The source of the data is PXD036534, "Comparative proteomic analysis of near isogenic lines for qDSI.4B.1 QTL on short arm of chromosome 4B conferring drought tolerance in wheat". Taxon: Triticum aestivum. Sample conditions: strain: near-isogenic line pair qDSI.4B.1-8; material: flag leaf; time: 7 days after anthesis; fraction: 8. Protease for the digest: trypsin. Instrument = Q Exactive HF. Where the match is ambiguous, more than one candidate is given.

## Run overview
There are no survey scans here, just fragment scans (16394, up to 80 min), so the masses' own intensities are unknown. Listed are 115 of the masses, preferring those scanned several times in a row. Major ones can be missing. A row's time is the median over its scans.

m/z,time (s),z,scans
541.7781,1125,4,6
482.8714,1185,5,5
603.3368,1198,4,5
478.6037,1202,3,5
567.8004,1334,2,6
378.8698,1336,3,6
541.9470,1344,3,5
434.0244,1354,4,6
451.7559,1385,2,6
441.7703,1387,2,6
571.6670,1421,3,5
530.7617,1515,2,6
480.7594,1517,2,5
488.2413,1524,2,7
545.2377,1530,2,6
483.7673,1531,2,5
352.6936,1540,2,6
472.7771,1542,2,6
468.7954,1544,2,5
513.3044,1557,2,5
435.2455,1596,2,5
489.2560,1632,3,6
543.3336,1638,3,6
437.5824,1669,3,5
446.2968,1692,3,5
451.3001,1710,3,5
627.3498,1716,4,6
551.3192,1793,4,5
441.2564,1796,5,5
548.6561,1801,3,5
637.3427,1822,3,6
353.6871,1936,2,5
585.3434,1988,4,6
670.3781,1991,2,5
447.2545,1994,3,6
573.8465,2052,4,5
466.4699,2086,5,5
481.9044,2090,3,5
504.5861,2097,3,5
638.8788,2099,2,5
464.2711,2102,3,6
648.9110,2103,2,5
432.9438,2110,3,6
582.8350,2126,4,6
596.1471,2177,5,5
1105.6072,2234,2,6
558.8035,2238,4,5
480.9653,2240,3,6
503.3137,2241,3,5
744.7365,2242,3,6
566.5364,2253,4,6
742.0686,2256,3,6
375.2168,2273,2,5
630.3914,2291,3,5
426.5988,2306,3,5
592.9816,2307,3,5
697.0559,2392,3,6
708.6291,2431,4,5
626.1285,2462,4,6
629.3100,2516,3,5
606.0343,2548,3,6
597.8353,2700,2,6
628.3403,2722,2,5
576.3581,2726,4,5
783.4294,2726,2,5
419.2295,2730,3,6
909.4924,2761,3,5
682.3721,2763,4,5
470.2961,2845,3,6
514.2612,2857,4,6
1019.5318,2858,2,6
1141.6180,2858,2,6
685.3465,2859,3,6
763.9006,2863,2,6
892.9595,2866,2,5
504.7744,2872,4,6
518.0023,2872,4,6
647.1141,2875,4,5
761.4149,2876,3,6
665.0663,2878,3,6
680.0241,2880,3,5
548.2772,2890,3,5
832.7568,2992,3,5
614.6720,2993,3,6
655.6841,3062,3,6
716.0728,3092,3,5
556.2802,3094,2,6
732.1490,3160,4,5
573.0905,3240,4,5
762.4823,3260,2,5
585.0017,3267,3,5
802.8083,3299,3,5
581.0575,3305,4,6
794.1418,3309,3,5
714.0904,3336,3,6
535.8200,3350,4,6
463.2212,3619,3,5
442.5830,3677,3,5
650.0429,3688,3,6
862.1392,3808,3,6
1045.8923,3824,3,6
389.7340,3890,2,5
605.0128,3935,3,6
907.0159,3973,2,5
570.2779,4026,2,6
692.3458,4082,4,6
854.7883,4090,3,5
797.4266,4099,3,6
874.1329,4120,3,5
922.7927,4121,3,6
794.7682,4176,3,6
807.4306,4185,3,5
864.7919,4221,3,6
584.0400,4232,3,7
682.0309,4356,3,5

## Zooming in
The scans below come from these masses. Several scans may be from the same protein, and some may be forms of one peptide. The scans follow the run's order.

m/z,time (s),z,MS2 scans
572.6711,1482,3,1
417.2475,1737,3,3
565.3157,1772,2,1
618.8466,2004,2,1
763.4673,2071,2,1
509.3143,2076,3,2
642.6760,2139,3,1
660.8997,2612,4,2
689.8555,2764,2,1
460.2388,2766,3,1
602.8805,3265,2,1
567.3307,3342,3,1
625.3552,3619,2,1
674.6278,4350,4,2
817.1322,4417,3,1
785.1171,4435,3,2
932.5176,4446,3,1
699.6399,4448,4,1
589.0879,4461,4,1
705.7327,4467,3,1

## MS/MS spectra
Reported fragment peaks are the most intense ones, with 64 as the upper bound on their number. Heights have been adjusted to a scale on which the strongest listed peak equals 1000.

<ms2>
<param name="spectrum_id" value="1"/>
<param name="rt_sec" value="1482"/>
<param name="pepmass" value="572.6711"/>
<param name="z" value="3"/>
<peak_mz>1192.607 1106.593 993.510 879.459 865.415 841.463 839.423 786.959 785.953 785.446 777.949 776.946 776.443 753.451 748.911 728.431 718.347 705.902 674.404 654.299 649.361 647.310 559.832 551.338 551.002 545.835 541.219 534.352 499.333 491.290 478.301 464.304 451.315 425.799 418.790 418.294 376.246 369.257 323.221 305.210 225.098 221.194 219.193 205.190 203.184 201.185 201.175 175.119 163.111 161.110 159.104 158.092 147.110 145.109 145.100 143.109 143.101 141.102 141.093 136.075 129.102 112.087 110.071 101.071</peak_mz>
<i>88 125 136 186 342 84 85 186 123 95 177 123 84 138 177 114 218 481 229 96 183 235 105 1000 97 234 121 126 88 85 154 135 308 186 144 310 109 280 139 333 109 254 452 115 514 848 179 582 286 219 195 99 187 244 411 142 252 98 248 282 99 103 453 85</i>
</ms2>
What each peak is: {"y1 +R": 175.119, "y6": 647.310, "y7 +A": 718.347, "y8 +F": 865.415, "y9^2 +K[iTRAQ8plex]": 649.361, "b1 +[iTRAQ8plex]-I": 418.294, "b2^2 +K[iTRAQ8plex]": 425.799, "b3^2 +F": 499.333, "y1-NH3": 158.092, "immonium Q": 101.071, "immonium R-NH3": 112.087, "whole tag": 305.210}
Assignment: [iTRAQ8plex]-IK[iTRAQ8plex]FAGSQAER via the M+1 peak
Conf.: 25%
Next best: [iTRAQ8plex]-QRVGPLYM[Oxidation]K[iTRAQ8plex], probability 5%

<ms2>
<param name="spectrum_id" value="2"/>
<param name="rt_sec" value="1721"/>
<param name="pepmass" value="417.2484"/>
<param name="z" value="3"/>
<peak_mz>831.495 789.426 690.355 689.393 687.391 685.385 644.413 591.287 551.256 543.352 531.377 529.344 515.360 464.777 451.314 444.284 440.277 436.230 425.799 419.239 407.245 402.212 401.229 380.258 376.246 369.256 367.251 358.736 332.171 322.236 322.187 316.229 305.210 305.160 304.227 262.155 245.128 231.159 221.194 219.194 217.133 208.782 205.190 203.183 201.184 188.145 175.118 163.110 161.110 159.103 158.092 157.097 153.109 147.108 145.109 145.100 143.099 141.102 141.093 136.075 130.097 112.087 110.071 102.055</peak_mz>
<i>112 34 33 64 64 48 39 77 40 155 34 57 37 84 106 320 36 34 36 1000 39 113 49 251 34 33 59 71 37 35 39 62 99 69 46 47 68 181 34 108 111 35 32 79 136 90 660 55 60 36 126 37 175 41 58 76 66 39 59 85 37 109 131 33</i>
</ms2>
What each peak is: {"y1 +R": 175.118, "y2 +F": 322.187, "y3 +P": 419.239, "y5 +GD": 591.287, "y6 +V": 690.355, "y7 +V": 789.426, "b1^2 +[iTRAQ8plex]-R": 231.159, "b4^2 +VVG": 358.736, "b5 +D": 831.495, "b6^2 +P": 464.777, "y1-NH3": 158.092, "y2-NH3": 305.160, "y3-H2O": 401.229, "y3-NH3": 402.212, "b2-NH3": 543.352, "b5-H2O^2": 407.245, "int VG": 157.097, "int PF-CO": 217.133, "int PF": 245.128, "immonium R-NH3": 112.087, "whole tag": 305.210}
Assignment: [iTRAQ8plex]-RVVGDPFR
Conf.: 99%
From: Aldehyde dehydrogenase domain-containing protein (CFC21_108533, A0A9R1MJ53)

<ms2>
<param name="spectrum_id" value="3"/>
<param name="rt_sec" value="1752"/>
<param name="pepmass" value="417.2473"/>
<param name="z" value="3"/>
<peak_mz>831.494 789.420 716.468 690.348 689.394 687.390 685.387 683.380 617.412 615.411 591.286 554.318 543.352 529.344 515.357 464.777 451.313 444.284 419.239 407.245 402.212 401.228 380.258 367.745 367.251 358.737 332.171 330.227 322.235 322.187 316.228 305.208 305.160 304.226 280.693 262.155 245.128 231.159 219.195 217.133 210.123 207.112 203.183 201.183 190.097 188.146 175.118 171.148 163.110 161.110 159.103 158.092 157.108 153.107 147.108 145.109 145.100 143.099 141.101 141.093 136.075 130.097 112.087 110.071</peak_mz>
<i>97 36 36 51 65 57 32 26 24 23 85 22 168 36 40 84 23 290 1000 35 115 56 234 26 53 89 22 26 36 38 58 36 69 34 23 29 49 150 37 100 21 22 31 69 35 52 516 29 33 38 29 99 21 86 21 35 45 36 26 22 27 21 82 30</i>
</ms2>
Same precursor as scan 2. Shared peaks include scan 2's b5, b6^2, y1, y2, y3, y5, y6 and y7.
What each peak is: {"y1 +R": 175.118, "y2 +F": 322.187, "y3 +P": 419.239, "y3^2": 210.123, "y5 +GD": 591.286, "y6 +V": 690.348, "y7 +V": 789.420, "b1^2 +[iTRAQ8plex]-R": 231.159, "b2^2 +V": 280.693, "b3^2 +V": 330.227, "b4 +G": 716.468, "b4^2": 358.737, "b5 +D": 831.494, "b6^2 +P": 464.777, "y1-H2O": 157.108, "y1-NH3": 158.092, "y2-NH3": 305.160, "y3-H2O": 401.228, "y3-NH3": 402.212, "b2-NH3": 543.352, "b5-H2O^2": 407.245, "int PF-CO": 217.133, "int PF": 245.128, "immonium R-NH3": 112.087}
Assignment: [iTRAQ8plex]-RVVGDPFR
Conf.: 99%
From: Aldehyde dehydrogenase domain-containing protein (CFC21_108533, A0A9R1MJ53)

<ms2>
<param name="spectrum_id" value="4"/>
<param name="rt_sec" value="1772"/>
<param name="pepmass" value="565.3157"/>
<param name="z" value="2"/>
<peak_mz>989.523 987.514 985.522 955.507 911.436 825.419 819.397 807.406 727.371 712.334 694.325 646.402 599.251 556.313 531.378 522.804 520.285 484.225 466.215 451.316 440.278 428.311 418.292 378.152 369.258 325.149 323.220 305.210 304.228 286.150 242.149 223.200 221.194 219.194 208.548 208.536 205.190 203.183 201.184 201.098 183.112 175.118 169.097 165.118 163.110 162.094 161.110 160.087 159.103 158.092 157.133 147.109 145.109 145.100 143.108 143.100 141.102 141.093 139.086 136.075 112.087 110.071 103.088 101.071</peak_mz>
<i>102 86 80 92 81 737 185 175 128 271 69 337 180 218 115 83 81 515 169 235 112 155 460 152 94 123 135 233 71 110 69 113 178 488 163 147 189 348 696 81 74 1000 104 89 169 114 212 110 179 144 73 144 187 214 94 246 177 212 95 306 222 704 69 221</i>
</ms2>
What each peak is: -
Assignment: unidentified

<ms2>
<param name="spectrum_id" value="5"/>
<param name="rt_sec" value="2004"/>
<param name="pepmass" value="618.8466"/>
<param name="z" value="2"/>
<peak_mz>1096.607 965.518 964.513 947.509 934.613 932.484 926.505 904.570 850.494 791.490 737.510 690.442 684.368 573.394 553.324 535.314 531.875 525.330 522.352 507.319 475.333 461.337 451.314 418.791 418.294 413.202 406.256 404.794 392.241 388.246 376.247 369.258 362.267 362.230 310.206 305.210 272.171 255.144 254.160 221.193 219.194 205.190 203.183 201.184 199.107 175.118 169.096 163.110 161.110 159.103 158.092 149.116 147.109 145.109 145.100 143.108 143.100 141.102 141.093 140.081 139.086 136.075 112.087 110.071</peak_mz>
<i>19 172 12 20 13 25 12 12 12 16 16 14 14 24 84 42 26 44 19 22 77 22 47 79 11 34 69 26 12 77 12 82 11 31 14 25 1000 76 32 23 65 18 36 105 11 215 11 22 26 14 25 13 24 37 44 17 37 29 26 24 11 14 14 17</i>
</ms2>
What each peak is: {"y1 +R": 175.118, "y2 +P": 272.171, "y6": 684.368, "b1 +[iTRAQ8plex]-T": 406.256, "b2 +F": 553.324, "b5 +PTV": 850.494, "b6 +D": 965.518, "y1-NH3": 158.092, "y2-H2O": 254.160, "y2-NH3": 255.144, "b2-H2O": 535.314, "b6-H2O": 947.509, "a2": 525.330, "int PT": 199.107, "int PTVD": 413.202, "immonium R-NH3": 112.087, "whole tag": 305.210}
Assignment: [iTRAQ8plex]-TFPTVDPR
Conf.: 98%
From: Aldehyde dehydrogenase domain-containing protein (CFC21_108533, A0A9R1MJ53)

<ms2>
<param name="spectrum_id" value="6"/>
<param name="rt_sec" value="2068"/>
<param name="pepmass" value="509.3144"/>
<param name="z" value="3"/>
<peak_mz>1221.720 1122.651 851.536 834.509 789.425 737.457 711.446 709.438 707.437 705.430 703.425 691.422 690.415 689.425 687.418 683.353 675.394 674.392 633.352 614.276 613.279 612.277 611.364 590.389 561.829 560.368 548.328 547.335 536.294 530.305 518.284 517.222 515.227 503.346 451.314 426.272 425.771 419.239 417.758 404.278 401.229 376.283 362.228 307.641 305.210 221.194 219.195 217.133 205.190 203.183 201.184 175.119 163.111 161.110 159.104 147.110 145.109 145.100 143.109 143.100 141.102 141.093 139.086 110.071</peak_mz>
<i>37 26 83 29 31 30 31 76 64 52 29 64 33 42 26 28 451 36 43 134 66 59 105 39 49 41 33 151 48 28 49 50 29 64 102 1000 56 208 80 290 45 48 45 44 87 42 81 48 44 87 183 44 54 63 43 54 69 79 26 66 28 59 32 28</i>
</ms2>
What each peak is: {"y1 +K[iTRAQ8plex]": 451.314, "y4 +PFR": 851.536, "y4^2": 426.272, "y7 +VGD": 1122.651, "y7^2": 561.829, "b1 +[iTRAQ8plex]-V": 404.278, "b2 +V": 503.346, "b3 +G": 560.368, "b4 +D": 675.394, "y2-NH3": 590.389, "y3-NH3": 737.457, "y4-NH3": 834.509, "y4-NH3^2": 417.758, "a1": 376.283, "int PFR": 401.229, "whole tag": 305.210}
Assignment: [iTRAQ8plex]-VVGDPFRK[iTRAQ8plex]
Conf.: 98%
From: Aldehyde dehydrogenase domain-containing protein (CFC21_108533, A0A9R1MJ53)

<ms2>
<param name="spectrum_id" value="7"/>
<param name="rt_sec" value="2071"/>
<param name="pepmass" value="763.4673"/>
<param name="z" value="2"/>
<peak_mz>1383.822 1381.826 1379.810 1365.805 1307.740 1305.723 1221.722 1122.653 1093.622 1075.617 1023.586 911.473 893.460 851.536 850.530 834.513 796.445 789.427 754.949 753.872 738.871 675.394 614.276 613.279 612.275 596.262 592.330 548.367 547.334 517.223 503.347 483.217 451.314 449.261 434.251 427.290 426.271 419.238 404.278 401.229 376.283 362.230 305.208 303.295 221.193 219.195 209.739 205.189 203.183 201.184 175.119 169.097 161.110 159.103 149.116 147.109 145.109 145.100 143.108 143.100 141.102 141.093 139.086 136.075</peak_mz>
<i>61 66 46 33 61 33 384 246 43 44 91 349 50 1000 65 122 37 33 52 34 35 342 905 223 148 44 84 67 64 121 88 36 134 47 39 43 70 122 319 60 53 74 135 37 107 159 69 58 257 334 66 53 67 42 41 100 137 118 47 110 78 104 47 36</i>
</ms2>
Same neutral mass as scan 6, in a different charge state and at about the same time. Recurring here: scan 6's b1, b2, b4, y1, y4, y4^2 and y7.
What each peak is: {"y1 +K[iTRAQ8plex]": 451.314, "y4 +PFR": 851.536, "y4^2": 426.271, "y6 +GD": 1023.586, "y7 +V": 1122.653, "b1 +[iTRAQ8plex]-V": 404.278, "b2 +V": 503.347, "b4 +GD": 675.394, "b7 +PFR": 1075.617, "y4-NH3": 834.513, "a1": 376.283, "precursor-NH3^2": 754.949, "int PFR": 401.229, "whole tag": 305.208}
Assignment: [iTRAQ8plex]-VVGDPFRK[iTRAQ8plex]
Conf.: 90%
From: Aldehyde dehydrogenase domain-containing protein (CFC21_108533, A0A9R1MJ53)

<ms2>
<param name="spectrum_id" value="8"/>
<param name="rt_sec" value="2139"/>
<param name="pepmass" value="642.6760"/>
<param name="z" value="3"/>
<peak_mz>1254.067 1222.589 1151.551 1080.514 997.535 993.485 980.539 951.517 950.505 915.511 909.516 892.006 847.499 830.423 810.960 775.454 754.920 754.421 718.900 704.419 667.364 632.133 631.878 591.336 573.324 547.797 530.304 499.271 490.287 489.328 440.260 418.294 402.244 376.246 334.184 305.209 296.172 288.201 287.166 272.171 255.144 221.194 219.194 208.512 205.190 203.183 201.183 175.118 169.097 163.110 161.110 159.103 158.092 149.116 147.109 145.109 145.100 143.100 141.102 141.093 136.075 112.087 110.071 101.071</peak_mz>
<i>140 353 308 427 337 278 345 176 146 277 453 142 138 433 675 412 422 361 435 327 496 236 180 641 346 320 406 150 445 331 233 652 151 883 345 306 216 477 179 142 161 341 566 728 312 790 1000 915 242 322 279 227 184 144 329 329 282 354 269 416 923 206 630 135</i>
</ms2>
What each peak is: {"y1 +R": 175.118, "y3 +VQ": 402.244, "y4 +Q": 530.304, "y5 +H": 667.364, "y5^2": 334.184, "y6 +Y": 830.423, "y7 +Y": 993.485, "y8 +S": 1080.514, "y9 +A": 1151.551, "y10 +A": 1222.589, "b1 +[iTRAQ8plex]-A": 376.246, "b2 +N": 490.287, "b3 +T": 591.336, "b4 +L": 704.419, "b5 +A": 775.454, "y1-NH3": 158.092, "b3-H2O": 573.324, "b7-H2O": 915.511, "immonium Q": 101.071, "immonium H": 110.071, "immonium R-NH3": 112.087, "immonium Y": 136.075, "whole tag": 305.209}
Assignment: [iTRAQ8plex]-ANTLAASYYHQVQR
Conf.: 99%
From: Uncharacterized protein (LOC123182800, A0A3B6A021)

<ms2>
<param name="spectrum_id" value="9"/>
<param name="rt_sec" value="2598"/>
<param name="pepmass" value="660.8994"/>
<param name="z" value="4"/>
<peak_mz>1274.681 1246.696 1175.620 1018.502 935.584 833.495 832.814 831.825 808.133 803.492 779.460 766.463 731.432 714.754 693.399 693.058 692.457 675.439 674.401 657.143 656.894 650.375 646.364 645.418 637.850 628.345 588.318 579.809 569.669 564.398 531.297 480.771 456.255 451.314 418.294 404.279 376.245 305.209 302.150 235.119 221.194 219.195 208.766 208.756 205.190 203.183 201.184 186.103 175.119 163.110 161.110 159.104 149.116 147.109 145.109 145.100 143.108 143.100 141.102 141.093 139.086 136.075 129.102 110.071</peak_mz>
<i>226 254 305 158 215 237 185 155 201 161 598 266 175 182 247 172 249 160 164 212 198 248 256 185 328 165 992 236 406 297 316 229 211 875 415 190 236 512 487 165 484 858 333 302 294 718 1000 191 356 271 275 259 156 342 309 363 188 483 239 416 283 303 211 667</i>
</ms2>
What each peak is: {"y1 +K[iTRAQ8plex]": 451.314, "y2 +L": 564.398, "y3 +Q": 692.457, "b5^2": 480.771, "b6^2 +T": 531.297, "b7 +N": 1175.620, "b7^2": 588.318, "b8 +V": 1274.681, "b8^2": 637.850, "b9^3 +K[iTRAQ8plex]": 569.669, "b11^3 +IE": 650.375, "b12^3 +Q": 693.058, "y4-H2O": 803.492, "b7-NH3^2": 579.809, "a3": 675.439, "a8": 1246.696, "whole tag": 305.209, "b12^3+i": 693.399}
Assignment: [iTRAQ8plex]-RLEQETNVK[iTRAQ8plex]IEQLK[iTRAQ8plex]
Conf.: 98%
From: V-type proton ATPase subunit G (LOC123190289, B2B9U2)

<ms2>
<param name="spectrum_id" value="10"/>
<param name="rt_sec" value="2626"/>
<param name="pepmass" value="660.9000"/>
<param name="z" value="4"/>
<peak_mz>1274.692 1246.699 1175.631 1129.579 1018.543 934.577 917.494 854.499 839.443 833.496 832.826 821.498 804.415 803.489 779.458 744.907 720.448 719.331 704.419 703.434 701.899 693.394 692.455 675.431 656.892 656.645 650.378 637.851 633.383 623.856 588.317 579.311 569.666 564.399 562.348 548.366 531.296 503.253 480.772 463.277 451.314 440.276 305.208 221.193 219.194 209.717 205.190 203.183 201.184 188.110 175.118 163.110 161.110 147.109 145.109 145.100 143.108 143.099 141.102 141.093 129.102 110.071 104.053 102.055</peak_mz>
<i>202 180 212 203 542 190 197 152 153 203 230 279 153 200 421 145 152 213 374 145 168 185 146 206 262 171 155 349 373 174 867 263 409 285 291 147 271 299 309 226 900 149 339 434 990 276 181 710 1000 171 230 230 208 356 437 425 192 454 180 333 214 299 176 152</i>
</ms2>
The same precursor as scan 9 and at about the same time. Shared peaks include that scan's b7^2, b8, b8^2, b9^3, b11^3, y1, y2 and y3.
What each peak is: {"y1 +K[iTRAQ8plex]": 451.314, "y2 +L": 564.399, "y3 +Q": 692.455, "y4 +E": 821.498, "y5 +I": 934.577, "b3 +[iTRAQ8plex]-RLE": 703.434, "b5^2 +QE": 480.772, "b6^2 +T": 531.296, "b7 +N": 1175.631, "b7^2": 588.317, "b8 +V": 1274.692, "b8^2": 637.851, "b9^3 +K[iTRAQ8plex]": 569.666, "b11^3 +IE": 650.378, "y3-NH3": 675.431, "y4-H2O": 803.489, "b7-H2O^2": 579.311, "a8": 1246.699, "precursor-NH3^4": 656.645, "immonium E": 102.055, "precursor-NH3^4+i": 656.892}
Assignment: [iTRAQ8plex]-RLEQETNVK[iTRAQ8plex]IEQLK[iTRAQ8plex]
Conf.: 99%
From: V-type proton ATPase subunit G (LOC123190289, B2B9U2)

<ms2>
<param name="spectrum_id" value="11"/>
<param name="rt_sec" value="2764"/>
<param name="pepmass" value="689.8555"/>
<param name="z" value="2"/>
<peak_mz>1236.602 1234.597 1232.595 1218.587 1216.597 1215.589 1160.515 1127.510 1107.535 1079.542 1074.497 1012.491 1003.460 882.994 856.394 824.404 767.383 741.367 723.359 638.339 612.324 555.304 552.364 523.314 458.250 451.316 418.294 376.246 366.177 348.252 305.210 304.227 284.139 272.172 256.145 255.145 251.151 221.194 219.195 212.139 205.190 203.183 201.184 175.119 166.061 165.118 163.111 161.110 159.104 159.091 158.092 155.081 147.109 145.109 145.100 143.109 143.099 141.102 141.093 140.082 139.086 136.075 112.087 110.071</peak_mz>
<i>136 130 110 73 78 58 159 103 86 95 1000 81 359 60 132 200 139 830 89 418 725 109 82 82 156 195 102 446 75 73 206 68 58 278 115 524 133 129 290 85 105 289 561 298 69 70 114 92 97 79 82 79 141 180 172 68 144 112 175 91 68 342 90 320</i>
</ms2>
What each peak is: {"y1 +R": 175.119, "y2 +P": 272.172, "y3 +W": 458.250, "y4 +P": 555.304, "y5 +G": 612.324, "y6 +E": 741.367, "y7 +D": 856.394, "y8 +F": 1003.460, "b1 +[iTRAQ8plex]-A": 376.246, "b2 +F": 523.314, "b3 +D": 638.339, "b4 +E": 767.383, "b5 +G": 824.404, "b7 +PW": 1107.535, "y1-NH3": 158.092, "y2-NH3": 255.145, "y6-H2O": 723.359, "a1": 348.252, "a7": 1079.542, "int GP": 155.081, "int PW-CO": 256.145, "int PW": 284.139, "immonium R-NH3": 112.087, "immonium W": 159.091, "whole tag": 305.210}
Assignment: [iTRAQ8plex]-AFDEGPWPR
Conf.: 99%
From: Aldehyde dehydrogenase domain-containing protein (CFC21_108533, A0A9R1MJ53)

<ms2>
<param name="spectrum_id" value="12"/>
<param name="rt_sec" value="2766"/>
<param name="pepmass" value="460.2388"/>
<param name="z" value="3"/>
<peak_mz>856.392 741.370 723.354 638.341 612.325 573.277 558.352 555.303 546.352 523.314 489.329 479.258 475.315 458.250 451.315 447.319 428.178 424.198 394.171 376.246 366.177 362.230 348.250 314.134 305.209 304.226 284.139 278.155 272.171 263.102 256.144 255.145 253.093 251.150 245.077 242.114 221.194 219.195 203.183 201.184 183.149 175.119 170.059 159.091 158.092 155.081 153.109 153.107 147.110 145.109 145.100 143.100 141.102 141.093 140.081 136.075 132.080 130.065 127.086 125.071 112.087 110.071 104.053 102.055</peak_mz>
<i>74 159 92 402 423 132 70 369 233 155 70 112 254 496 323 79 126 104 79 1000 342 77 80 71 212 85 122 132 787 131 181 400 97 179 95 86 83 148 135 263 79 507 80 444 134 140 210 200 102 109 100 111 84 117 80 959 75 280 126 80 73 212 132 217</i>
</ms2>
The same neutral mass as scan 11, in a different charge state and at about the same time. Shared peaks include scan 11's b3, y1, y2, y3, y4, y5, y6 and y7.
What each peak is: {"y1 +R": 175.119, "y2 +P": 272.171, "y3 +W": 458.250, "y4 +P": 555.303, "y4^2": 278.155, "y5 +G": 612.325, "y6 +E": 741.370, "y7 +D": 856.392, "b1 +[iTRAQ8plex]-A": 376.246, "b2 +F": 523.314, "b3 +D": 638.341, "y1-NH3": 158.092, "y2-NH3": 255.145, "y6-H2O": 723.354, "a1": 348.250, "int GP-CO": 127.086, "int GP": 155.081, "int DE": 245.077, "int PW-CO": 256.144, "int FD": 263.102, "int PW": 284.139, "immonium E": 102.055, "immonium R-NH3": 112.087, "immonium W": 159.091}
Assignment: [iTRAQ8plex]-AFDEGPWPR
Conf.: 99%
From: Aldehyde dehydrogenase domain-containing protein (CFC21_108533, A0A9R1MJ53)

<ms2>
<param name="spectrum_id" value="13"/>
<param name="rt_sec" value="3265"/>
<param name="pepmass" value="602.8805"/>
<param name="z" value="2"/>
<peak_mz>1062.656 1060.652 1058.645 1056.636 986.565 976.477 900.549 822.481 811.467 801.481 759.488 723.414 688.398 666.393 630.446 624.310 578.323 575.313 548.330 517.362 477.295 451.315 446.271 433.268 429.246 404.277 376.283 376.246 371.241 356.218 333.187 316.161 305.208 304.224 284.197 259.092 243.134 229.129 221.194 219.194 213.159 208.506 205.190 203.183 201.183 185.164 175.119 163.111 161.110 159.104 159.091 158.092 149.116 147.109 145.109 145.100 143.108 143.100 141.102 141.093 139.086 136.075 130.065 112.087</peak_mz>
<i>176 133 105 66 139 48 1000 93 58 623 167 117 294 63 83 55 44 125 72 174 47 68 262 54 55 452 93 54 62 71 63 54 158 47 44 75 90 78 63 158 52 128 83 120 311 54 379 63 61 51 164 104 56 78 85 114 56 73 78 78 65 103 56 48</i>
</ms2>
What each peak is: {"y1 +R": 175.119, "y3 +SA": 333.187, "y4 +L": 446.271, "y5 +E": 575.313, "y6 +L": 688.398, "y7 +I": 801.481, "b1 +[iTRAQ8plex]-V": 404.277, "b2 +I": 517.362, "b3 +L": 630.446, "b4 +E": 759.488, "y1-NH3": 158.092, "y2-NH3": 229.129, "y3-NH3": 316.161, "y4-NH3": 429.246, "a1": 376.283, "int ILE": 356.218, "immonium R-NH3": 112.087}
Assignment: [iTRAQ8plex]-VILELSAR
Conf.: 98%
From: Aldehyde dehydrogenase domain-containing protein (CFC21_108533, A0A9R1MJ53)

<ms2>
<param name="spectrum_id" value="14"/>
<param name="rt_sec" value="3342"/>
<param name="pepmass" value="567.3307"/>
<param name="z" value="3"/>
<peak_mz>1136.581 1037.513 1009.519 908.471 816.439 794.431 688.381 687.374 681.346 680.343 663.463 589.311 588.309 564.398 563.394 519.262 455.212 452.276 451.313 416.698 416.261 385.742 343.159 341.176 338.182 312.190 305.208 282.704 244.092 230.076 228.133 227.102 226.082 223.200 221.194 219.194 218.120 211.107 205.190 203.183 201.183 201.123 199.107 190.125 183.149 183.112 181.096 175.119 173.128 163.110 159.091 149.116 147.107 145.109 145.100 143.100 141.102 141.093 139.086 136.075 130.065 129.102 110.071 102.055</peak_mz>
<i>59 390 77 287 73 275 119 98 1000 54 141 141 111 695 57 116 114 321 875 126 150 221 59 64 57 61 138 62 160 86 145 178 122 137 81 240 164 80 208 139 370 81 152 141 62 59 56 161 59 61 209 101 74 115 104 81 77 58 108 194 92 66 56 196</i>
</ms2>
What each peak is: {"y1 +K[iTRAQ8plex]": 451.313, "y2 +I": 564.398, "y2^2": 282.704, "y3 +V": 663.463, "b1 +[iTRAQ8plex]-F": 452.276, "b3 +ND": 681.346, "b4 +L": 794.431, "b5 +N": 908.471, "b6 +E": 1037.513, "b7 +V": 1136.581, "a6": 1009.519, "int NDL": 343.159, "immonium E": 102.055, "whole tag": 305.208}
Assignment: [iTRAQ8plex]-FNDLNEVIK[iTRAQ8plex]
Conf.: 99%
From: Aldehyde dehydrogenase domain-containing protein (CFC21_108533, A0A9R1MJ53)

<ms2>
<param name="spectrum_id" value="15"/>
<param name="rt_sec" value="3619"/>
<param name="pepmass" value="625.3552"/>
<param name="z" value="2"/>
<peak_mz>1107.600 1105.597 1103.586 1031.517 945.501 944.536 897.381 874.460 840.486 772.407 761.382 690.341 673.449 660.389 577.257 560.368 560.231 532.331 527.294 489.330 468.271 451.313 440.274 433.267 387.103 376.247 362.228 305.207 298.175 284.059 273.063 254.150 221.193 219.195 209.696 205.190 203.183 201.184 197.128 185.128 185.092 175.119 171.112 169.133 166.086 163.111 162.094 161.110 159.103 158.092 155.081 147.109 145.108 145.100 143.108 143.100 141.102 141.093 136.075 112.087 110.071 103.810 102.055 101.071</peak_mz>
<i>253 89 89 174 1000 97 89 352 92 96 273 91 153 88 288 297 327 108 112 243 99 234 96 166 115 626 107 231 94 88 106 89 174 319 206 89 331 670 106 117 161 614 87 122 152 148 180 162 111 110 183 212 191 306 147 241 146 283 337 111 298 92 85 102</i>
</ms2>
What each peak is: {"y1 +R": 175.119, "y5": 577.257, "y6 +L": 690.341, "y7 +A": 761.382, "y8 +L": 874.460, "b1 +[iTRAQ8plex]-A": 376.247, "b2 +L": 489.330, "b3 +A": 560.368, "b4 +L": 673.449, "y1-NH3": 158.092, "y5-NH3": 560.231, "int PGV": 254.150, "immonium R-NH3": 112.087}
Assignment: [iTRAQ8plex]-ALALPGVC[Methylthio]R
Conf.: 75%
From: Bifunctional inhibitor/plant lipid transfer protein/seed storage helical domain-containing protein (LOC123160779, A0A3B5Y3Q3), if the peptide is right

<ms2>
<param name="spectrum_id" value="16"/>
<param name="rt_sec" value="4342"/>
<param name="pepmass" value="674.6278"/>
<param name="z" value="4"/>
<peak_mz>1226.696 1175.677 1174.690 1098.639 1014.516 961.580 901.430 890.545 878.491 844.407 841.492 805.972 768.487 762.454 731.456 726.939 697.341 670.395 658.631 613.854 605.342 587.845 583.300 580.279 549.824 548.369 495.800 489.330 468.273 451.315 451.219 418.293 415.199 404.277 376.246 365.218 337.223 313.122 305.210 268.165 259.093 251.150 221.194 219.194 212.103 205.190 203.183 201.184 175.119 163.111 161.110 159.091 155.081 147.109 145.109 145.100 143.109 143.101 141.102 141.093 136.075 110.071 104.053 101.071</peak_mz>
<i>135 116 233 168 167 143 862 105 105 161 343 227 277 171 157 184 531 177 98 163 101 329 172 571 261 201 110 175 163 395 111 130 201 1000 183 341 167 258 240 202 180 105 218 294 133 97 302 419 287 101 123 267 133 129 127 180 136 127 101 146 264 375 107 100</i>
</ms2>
What each peak is: {"y1 +K[iTRAQ8plex]": 451.315, "y2 +P": 548.369, "y4 +WR": 890.545, "y5 +A": 961.580, "y6 +H": 1098.639, "y6^2": 549.824, "y7 +Q": 1226.696, "y7^2": 613.854, "y8^2 +I": 670.395, "y9^2 +L": 726.939, "y10^2 +A": 762.454, "y11^2 +S": 805.972, "y12^2 +A": 841.492, "b1 +[iTRAQ8plex]-Y": 468.273, "b2 +N[Deamidated]": 583.300, "b3 +N": 697.341, "b4 +F": 844.407, "b5 +G": 901.430, "b6 +I": 1014.516, "y7-NH3^2": 605.342, "immonium Q": 101.071, "immonium H": 110.071, "immonium Y": 136.075, "immonium W": 159.091, "whole tag": 305.210}
Assignment: [iTRAQ8plex]-YN[Deamidated]NFGIASALIQHAWRPK[iTRAQ8plex]
Conf.: 90%
Next best: [iTRAQ8plex]-YNN[Deamidated]FGIASALIQHAWRPK[iTRAQ8plex], probability 5%
From: Uncharacterized protein (LOC123182800, A0A3B6A021)

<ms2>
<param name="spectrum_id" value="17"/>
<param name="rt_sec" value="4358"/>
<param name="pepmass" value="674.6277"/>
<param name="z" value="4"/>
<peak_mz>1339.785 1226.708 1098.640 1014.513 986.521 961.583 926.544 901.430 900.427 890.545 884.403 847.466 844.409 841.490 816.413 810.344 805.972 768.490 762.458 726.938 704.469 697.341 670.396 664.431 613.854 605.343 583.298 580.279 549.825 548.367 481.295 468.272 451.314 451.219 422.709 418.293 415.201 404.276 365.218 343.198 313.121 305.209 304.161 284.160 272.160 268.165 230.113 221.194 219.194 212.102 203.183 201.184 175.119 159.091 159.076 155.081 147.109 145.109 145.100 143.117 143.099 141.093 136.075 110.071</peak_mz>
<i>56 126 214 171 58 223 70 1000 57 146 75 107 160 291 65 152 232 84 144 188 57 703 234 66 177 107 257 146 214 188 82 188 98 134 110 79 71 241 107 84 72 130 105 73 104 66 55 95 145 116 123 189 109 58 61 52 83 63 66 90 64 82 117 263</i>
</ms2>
The same precursor as scan 16 and at about the same time. Shared peaks include that scan's y6^2, y7, y7^2, y8^2, y9^2, y10^2, y11^2 and y12^2.
What each peak is: {"y1 +K[iTRAQ8plex]": 451.314, "y2 +P": 548.367, "y3 +R": 704.469, "y4 +W": 890.545, "y5 +A": 961.583, "y5^2": 481.295, "y6 +H": 1098.640, "y6^2": 549.825, "y7 +Q": 1226.708, "y7^2": 613.854, "y8 +I": 1339.785, "y8^2": 670.396, "y9^2 +L": 726.938, "y10^2 +A": 762.458, "y11^2 +S": 805.972, "y12^2 +A": 841.490, "y14^2 +GI": 926.544, "b1 +[iTRAQ8plex]-Y": 468.272, "b2 +N[Deamidated]": 583.298, "b3 +N": 697.341, "b4 +F": 844.409, "b5 +G": 901.430, "b6 +I": 1014.513, "y7-NH3^2": 605.343, "b5-NH3": 884.403, "a4": 816.413, "a6": 986.521, "int AS": 159.076, "int ASA-H2O": 212.102, "int ASA": 230.113, "int IAS": 272.160, "int IASA": 343.198, "immonium H": 110.071, "immonium Y": 136.075, "immonium W": 159.091, "whole tag": 305.209}
Assignment: [iTRAQ8plex]-YN[Deamidated]NFGIASALIQHAWRPK[iTRAQ8plex]
Conf.: 95%
Next best: [iTRAQ8plex]-YNN[Deamidated]FGIASALIQHAWRPK[iTRAQ8plex], probability 5%
From: Uncharacterized protein (LOC123182800, A0A3B6A021)

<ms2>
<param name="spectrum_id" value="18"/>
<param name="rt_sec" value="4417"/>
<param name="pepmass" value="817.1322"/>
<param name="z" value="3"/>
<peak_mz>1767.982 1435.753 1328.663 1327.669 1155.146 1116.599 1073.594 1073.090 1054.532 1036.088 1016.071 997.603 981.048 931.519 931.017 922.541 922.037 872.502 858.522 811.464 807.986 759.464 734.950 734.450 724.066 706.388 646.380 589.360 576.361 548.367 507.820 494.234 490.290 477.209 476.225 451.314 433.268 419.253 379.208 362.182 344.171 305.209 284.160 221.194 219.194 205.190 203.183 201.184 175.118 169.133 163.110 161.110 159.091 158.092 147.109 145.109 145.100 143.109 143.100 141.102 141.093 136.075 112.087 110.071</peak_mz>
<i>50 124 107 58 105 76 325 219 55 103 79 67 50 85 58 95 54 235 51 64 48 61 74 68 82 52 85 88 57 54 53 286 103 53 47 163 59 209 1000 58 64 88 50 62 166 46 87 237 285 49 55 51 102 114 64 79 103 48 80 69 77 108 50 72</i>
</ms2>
What each peak is: {"y1 +R": 175.118, "y3 +GF": 379.208, "y4 +D": 494.234, "y6 +VI": 706.388, "y13": 1435.753, "y17^2": 931.017, "y19^2 +AV": 1016.071, "b1 +[iTRAQ8plex]-N": 419.253, "b2 +A": 490.290, "b3 +V": 589.360, "b4 +G": 646.380, "b5 +L": 759.464, "b7^2 +VR": 507.820, "b12^2": 734.450, "b13^2 +F": 807.986, "b14^2 +E": 872.502, "b15^2 +V": 922.037, "b17^2 +ID": 1036.088, "y1-NH3": 158.092, "y3-NH3": 362.182, "y4-H2O": 476.225, "y4-NH3": 477.209, "b7-NH3": 997.603, "int PVS": 284.160, "immonium R-NH3": 112.087, "whole tag": 305.209, "b12^2+i": 734.950, "b15^2+i": 922.541, "y17^2+i": 931.519}
Assignment: [iTRAQ8plex]-NAVGLVRPVSVAFEVIDGFR
Conf.: 99%
From: Uncharacterized protein (LOC123121517, A0A3B6MS37)

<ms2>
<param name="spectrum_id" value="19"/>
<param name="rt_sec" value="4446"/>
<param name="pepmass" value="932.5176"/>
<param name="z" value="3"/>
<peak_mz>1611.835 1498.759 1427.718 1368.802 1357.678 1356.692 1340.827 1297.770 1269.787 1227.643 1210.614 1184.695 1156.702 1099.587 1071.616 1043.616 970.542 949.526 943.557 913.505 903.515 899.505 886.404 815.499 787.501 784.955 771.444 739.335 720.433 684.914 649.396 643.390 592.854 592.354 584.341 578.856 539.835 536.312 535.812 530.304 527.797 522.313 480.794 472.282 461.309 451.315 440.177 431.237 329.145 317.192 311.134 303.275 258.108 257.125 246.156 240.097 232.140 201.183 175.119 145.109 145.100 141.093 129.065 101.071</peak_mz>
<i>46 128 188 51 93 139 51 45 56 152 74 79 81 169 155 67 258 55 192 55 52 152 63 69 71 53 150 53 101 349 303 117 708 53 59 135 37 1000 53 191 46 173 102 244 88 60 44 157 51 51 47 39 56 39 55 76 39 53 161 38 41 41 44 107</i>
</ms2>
What each peak is: {"y1 +R": 175.119, "y2 +A": 246.156, "y3 +A": 317.192, "y4 +N": 431.237, "y5 +V": 530.304, "y6 +I": 643.390, "y7 +Q": 771.444, "y8 +Q": 899.505, "y9 +A": 970.542, "y10 +E": 1099.587, "y11 +Q": 1227.643, "y12 +E": 1356.692, "y13 +A": 1427.718, "y14 +A": 1498.759, "y15 +L": 1611.835, "b1 +[iTRAQ8plex]-R": 461.309, "b5": 815.499, "b6 +Q": 943.557, "b6^2": 472.282, "b7 +Q": 1071.616, "b7^2": 536.312, "b8 +L": 1184.695, "b8^2": 592.854, "b9 +L": 1297.770, "b9^2": 649.396, "b10 +A": 1368.802, "b10^2": 684.914, "b11^2 +A": 720.433, "b12^2 +E": 784.955, "b14^2 +QE": 913.505, "y11-NH3": 1210.614, "b7-NH3^2": 527.797, "b8-NH3^2": 584.341, "a5": 787.501, "a7": 1043.616, "a8": 1156.702, "a9": 1269.787, "a10": 1340.827, "int EQ-H2O": 240.097, "int QQ": 257.125, "int EQ": 258.108, "int AEQ-H2O": 311.134, "int AEQ": 329.145, "immonium Q": 101.071}
Assignment: [iTRAQ8plex]-RPSGIQQLLAAEQEAQQIVNAAR
Conf.: 99%
From: V-type proton ATPase subunit G (LOC123190289, B2B9U2)

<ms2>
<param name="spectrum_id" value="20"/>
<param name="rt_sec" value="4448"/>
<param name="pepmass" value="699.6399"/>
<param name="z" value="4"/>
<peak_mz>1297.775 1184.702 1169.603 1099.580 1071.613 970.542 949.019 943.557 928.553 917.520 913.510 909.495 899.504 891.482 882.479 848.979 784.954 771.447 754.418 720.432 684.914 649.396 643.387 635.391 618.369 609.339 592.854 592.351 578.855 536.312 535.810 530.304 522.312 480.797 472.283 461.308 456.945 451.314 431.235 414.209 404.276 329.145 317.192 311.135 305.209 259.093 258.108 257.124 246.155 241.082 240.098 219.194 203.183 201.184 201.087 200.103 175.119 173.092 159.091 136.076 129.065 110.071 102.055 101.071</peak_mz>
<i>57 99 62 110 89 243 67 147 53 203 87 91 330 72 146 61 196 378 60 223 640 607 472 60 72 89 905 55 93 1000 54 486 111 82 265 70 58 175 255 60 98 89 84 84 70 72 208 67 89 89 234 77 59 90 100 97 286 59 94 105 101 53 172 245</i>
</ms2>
Same neutral mass as scan 19, in a different charge state and at about the same time. Recurring here: that scan's y3, y4, y5, y6, y7, y8, y9 and y10.
What each peak is: {"y1 +R": 175.119, "y2 +A": 246.155, "y3 +A": 317.192, "y4 +N": 431.235, "y5 +V": 530.304, "y6 +I": 643.387, "y7 +Q": 771.447, "y8 +Q": 899.504, "y9 +A": 970.542, "y10 +E": 1099.580, "b1 +[iTRAQ8plex]-R": 461.308, "b6": 943.557, "b6^2": 472.283, "b7 +Q": 1071.613, "b7^2": 536.312, "b8 +L": 1184.702, "b8^2": 592.854, "b9 +L": 1297.775, "b9^2": 649.396, "b10^2 +A": 684.914, "b11^2 +A": 720.432, "b12^2 +E": 784.954, "b13^2 +Q": 848.979, "b14^2 +E": 913.510, "b15^2 +A": 949.019, "y4-NH3": 414.209, "y7-NH3": 754.418, "y8-NH3": 882.479, "int AE-CO": 173.092, "int AQ": 200.103, "int AE": 201.087, "int EQ-H2O": 240.098, "int QQ": 257.124, "int EQ": 258.108, "int AEQ-H2O": 311.135, "int AEQ": 329.145, "immonium Q": 101.071, "immonium E": 102.055, "whole tag": 305.209}
Assignment: [iTRAQ8plex]-RPSGIQQLLAAEQEAQQIVNAAR
Conf.: 99%
From: V-type proton ATPase subunit G (LOC123190289, B2B9U2)

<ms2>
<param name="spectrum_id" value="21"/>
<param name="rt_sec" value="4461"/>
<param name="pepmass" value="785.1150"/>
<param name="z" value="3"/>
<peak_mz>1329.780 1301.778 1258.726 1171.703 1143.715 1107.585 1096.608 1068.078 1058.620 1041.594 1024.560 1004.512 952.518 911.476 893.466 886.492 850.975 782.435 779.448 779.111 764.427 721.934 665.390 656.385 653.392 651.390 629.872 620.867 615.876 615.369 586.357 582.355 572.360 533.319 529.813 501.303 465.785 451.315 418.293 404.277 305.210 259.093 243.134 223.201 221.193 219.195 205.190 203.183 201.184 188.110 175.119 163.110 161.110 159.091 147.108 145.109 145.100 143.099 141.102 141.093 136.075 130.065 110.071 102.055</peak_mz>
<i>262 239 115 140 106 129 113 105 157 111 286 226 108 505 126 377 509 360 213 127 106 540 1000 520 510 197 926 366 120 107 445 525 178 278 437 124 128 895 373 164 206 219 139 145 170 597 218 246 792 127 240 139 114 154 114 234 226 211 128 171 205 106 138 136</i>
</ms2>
What each peak is: {"y1 +K[iTRAQ8plex]": 451.315, "y2 +M": 582.355, "y3 +A": 653.392, "y4 +E": 782.435, "y5 +E": 911.476, "y6 +L": 1024.560, "b1 +[iTRAQ8plex]-L": 418.293, "b2 +D": 533.319, "b5^2 +RIQ": 465.785, "b6^2 +A": 501.303, "b7 +G": 1058.620, "b7^2": 529.813, "b8 +L": 1171.703, "b8^2": 586.357, "b9 +S": 1258.726, "b9^2": 629.872, "b10 +A": 1329.780, "b10^2": 665.390, "b11^2 +L": 721.934, "b13^2 +EE": 850.975, "b14^2 +A": 886.492, "y4-H2O": 764.427, "y5-H2O": 893.466, "b7-NH3": 1041.594, "b9-H2O^2": 620.867, "b10-H2O^2": 656.385, "a8": 1143.715, "a10": 1301.778, "precursor-H2O^3": 779.111, "int LE": 243.134, "int EE": 259.093, "immonium E": 102.055, "whole tag": 305.210, "precursor-H2O^3+i": 779.448}
Assignment: [iTRAQ8plex]-LDRIQAGLSALEEAMK[iTRAQ8plex]
Conf.: 99%
From: PDZ domain-containing protein (CAMPLR22A2D_LOCUS2252, A0A7H4LGA4)

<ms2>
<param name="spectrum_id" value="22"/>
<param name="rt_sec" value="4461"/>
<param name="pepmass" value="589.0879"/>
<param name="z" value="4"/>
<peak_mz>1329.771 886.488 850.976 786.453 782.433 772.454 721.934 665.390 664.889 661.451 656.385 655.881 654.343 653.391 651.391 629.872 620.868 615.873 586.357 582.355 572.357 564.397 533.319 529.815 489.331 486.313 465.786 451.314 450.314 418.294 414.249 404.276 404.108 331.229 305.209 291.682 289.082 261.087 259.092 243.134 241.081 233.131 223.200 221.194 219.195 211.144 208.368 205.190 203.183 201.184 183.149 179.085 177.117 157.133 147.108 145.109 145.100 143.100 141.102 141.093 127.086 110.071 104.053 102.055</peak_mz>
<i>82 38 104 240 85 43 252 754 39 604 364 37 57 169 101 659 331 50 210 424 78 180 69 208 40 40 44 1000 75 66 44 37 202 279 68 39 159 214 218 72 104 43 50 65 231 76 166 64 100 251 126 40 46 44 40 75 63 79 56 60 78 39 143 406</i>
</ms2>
The same neutral mass as scan 21, in a different charge state and at about the same time. The peaks in common include that scan's b10^2, b11^2, b13^2, b14^2, y1, y2, y3 and y4.
What each peak is: {"y1 +K[iTRAQ8plex]": 451.314, "y2 +M": 582.355, "y2^2": 291.682, "y3 +A": 653.391, "y4 +E": 782.433, "b1 +[iTRAQ8plex]-L": 418.294, "b2 +D": 533.319, "b5^2 +RIQ": 465.786, "b7^2 +AG": 529.815, "b8^2 +L": 586.357, "b9^2 +S": 629.872, "b10 +A": 1329.771, "b10^2": 665.390, "b11^2 +L": 721.934, "b12^2 +E": 786.453, "b13^2 +E": 850.976, "b14^2 +A": 886.488, "b9-H2O^2": 620.868, "b10-H2O^2": 656.385, "int EE-H2O": 241.081, "int LE": 243.134, "int EE": 259.092, "immonium E": 102.055, "immonium M": 104.053, "whole tag": 305.209}
Assignment: [iTRAQ8plex]-LDRIQAGLSALEEAMK[iTRAQ8plex]
Conf.: 99%
From: PDZ domain-containing protein (CAMPLR22A2D_LOCUS2252, A0A7H4LGA4)

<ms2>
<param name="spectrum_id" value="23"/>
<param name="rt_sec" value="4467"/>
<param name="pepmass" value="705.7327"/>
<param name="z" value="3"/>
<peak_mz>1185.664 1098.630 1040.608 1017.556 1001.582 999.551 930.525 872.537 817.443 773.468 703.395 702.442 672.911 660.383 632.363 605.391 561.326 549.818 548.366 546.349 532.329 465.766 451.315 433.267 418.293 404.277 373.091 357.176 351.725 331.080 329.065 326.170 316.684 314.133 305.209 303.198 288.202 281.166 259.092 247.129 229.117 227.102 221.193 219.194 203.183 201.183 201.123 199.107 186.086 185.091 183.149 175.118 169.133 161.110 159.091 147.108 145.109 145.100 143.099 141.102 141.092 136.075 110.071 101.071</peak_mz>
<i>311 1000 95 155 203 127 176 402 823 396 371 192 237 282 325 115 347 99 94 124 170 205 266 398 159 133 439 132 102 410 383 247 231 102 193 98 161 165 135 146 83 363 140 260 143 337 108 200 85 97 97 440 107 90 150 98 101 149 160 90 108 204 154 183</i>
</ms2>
What each peak is: {"y1 +R": 175.118, "y2 +L": 288.202, "y4 +ML": 532.329, "y5 +Q": 660.383, "y6 +I": 773.468, "y7 +V": 872.537, "y8 +E": 1001.582, "y9 +P": 1098.630, "y9^2": 549.818, "y10 +S": 1185.664, "b1 +[iTRAQ8plex]-Q": 433.267, "b2 +Q": 561.326, "b3 +A": 632.363, "b4 +A": 703.395, "b5 +N": 817.443, "b6 +I": 930.525, "b7 +S": 1017.556, "b7-H2O": 999.551, "int SP": 185.091, "int AN": 186.086, "int PE-CO": 199.107, "int IS": 201.123, "int PE": 227.102, "int EV": 229.117, "int SPE": 314.133, "int PEV": 326.170, "immonium Q": 101.071, "whole tag": 305.209}
Assignment: [iTRAQ8plex]-QQAANISPEVIQMLLR
Conf.: 99%
From: V-type proton ATPase subunit G (LOC123190289, B2B9U2)

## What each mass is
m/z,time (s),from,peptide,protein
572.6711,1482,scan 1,[iTRAQ8plex]-IK[iTRAQ8plex]FAGSQAER via the M+1 peak (only a guess),-
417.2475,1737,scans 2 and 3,[iTRAQ8plex]-RVVGDPFR,Aldehyde dehydrogenase domain-containing protein (A0A9R1MJ53)
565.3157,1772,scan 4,not assigned,-
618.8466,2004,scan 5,[iTRAQ8plex]-TFPTVDPR,Aldehyde dehydrogenase domain-containing protein (A0A9R1MJ53)
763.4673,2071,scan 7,[iTRAQ8plex]-VVGDPFRK[iTRAQ8plex],Aldehyde dehydrogenase domain-containing protein (A0A9R1MJ53)
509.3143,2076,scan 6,[iTRAQ8plex]-VVGDPFRK[iTRAQ8plex],Aldehyde dehydrogenase domain-containing protein (A0A9R1MJ53)
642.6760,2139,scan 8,[iTRAQ8plex]-ANTLAASYYHQVQR,Uncharacterized protein (A0A3B6A021)
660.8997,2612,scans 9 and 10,[iTRAQ8plex]-RLEQETNVK[iTRAQ8plex]IEQLK[iTRAQ8plex],V-type proton ATPase subunit G (B2B9U2)
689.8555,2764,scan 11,[iTRAQ8plex]-AFDEGPWPR,Aldehyde dehydrogenase domain-containing protein (A0A9R1MJ53)
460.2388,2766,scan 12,[iTRAQ8plex]-AFDEGPWPR,Aldehyde dehydrogenase domain-containing protein (A0A9R1MJ53)
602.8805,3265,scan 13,[iTRAQ8plex]-VILELSAR,Aldehyde dehydrogenase domain-containing protein (A0A9R1MJ53)
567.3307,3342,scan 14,[iTRAQ8plex]-FNDLNEVIK[iTRAQ8plex],Aldehyde dehydrogenase domain-containing protein (A0A9R1MJ53)
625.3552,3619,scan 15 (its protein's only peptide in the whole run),[iTRAQ8plex]-ALALPGVC[Methylthio]R (uncertain),"Bifunctional inhibitor/plant lipid transfer protein/seed storage helical domain-containing protein (A0A3B5Y3Q3), if the peptide is right (rests on one peptide)"
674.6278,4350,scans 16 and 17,[iTRAQ8plex]-YN[Deamidated]NFGIASALIQHAWRPK[iTRAQ8plex] (site uncertain),Uncharacterized protein (A0A3B6A021)
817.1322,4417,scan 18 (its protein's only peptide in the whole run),[iTRAQ8plex]-NAVGLVRPVSVAFEVIDGFR,Uncharacterized protein (A0A3B6MS37) (rests on one peptide)
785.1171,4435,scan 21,[iTRAQ8plex]-LDRIQAGLSALEEAMK[iTRAQ8plex],PDZ domain-containing protein (A0A7H4LGA4)
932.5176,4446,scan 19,[iTRAQ8plex]-RPSGIQQLLAAEQEAQQIVNAAR,V-type proton ATPase subunit G (B2B9U2)
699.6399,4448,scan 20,[iTRAQ8plex]-RPSGIQQLLAAEQEAQQIVNAAR,V-type proton ATPase subunit G (B2B9U2)
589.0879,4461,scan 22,[iTRAQ8plex]-LDRIQAGLSALEEAMK[iTRAQ8plex],PDZ domain-containing protein (A0A7H4LGA4)
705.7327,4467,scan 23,[iTRAQ8plex]-QQAANISPEVIQMLLR,V-type proton ATPase subunit G (B2B9U2)

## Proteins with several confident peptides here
- Scans 2, 3, 5, 6, 7, 11, 12, 13 and 14: 6 peptides of Aldehyde dehydrogenase domain-containing protein (CFC21_108533, A0A9R1MJ53). These scans cover residues 85-92, 118-126, 300-307, 377-385 and 458-466 of its 549 residues.
- Scans 8, 16 and 17: 2 peptides of Uncharacterized protein (LOC123182800, A0A3B6A021). These scans cover residues 193-206 and 243-260 of its 288 residues.
- Scans 9, 10, 19, 20 and 23: 3 peptides of V-type proton ATPase subunit G (LOC123190289, B2B9U2). These scans cover residues 6-28 and 74-103 of its 110 residues.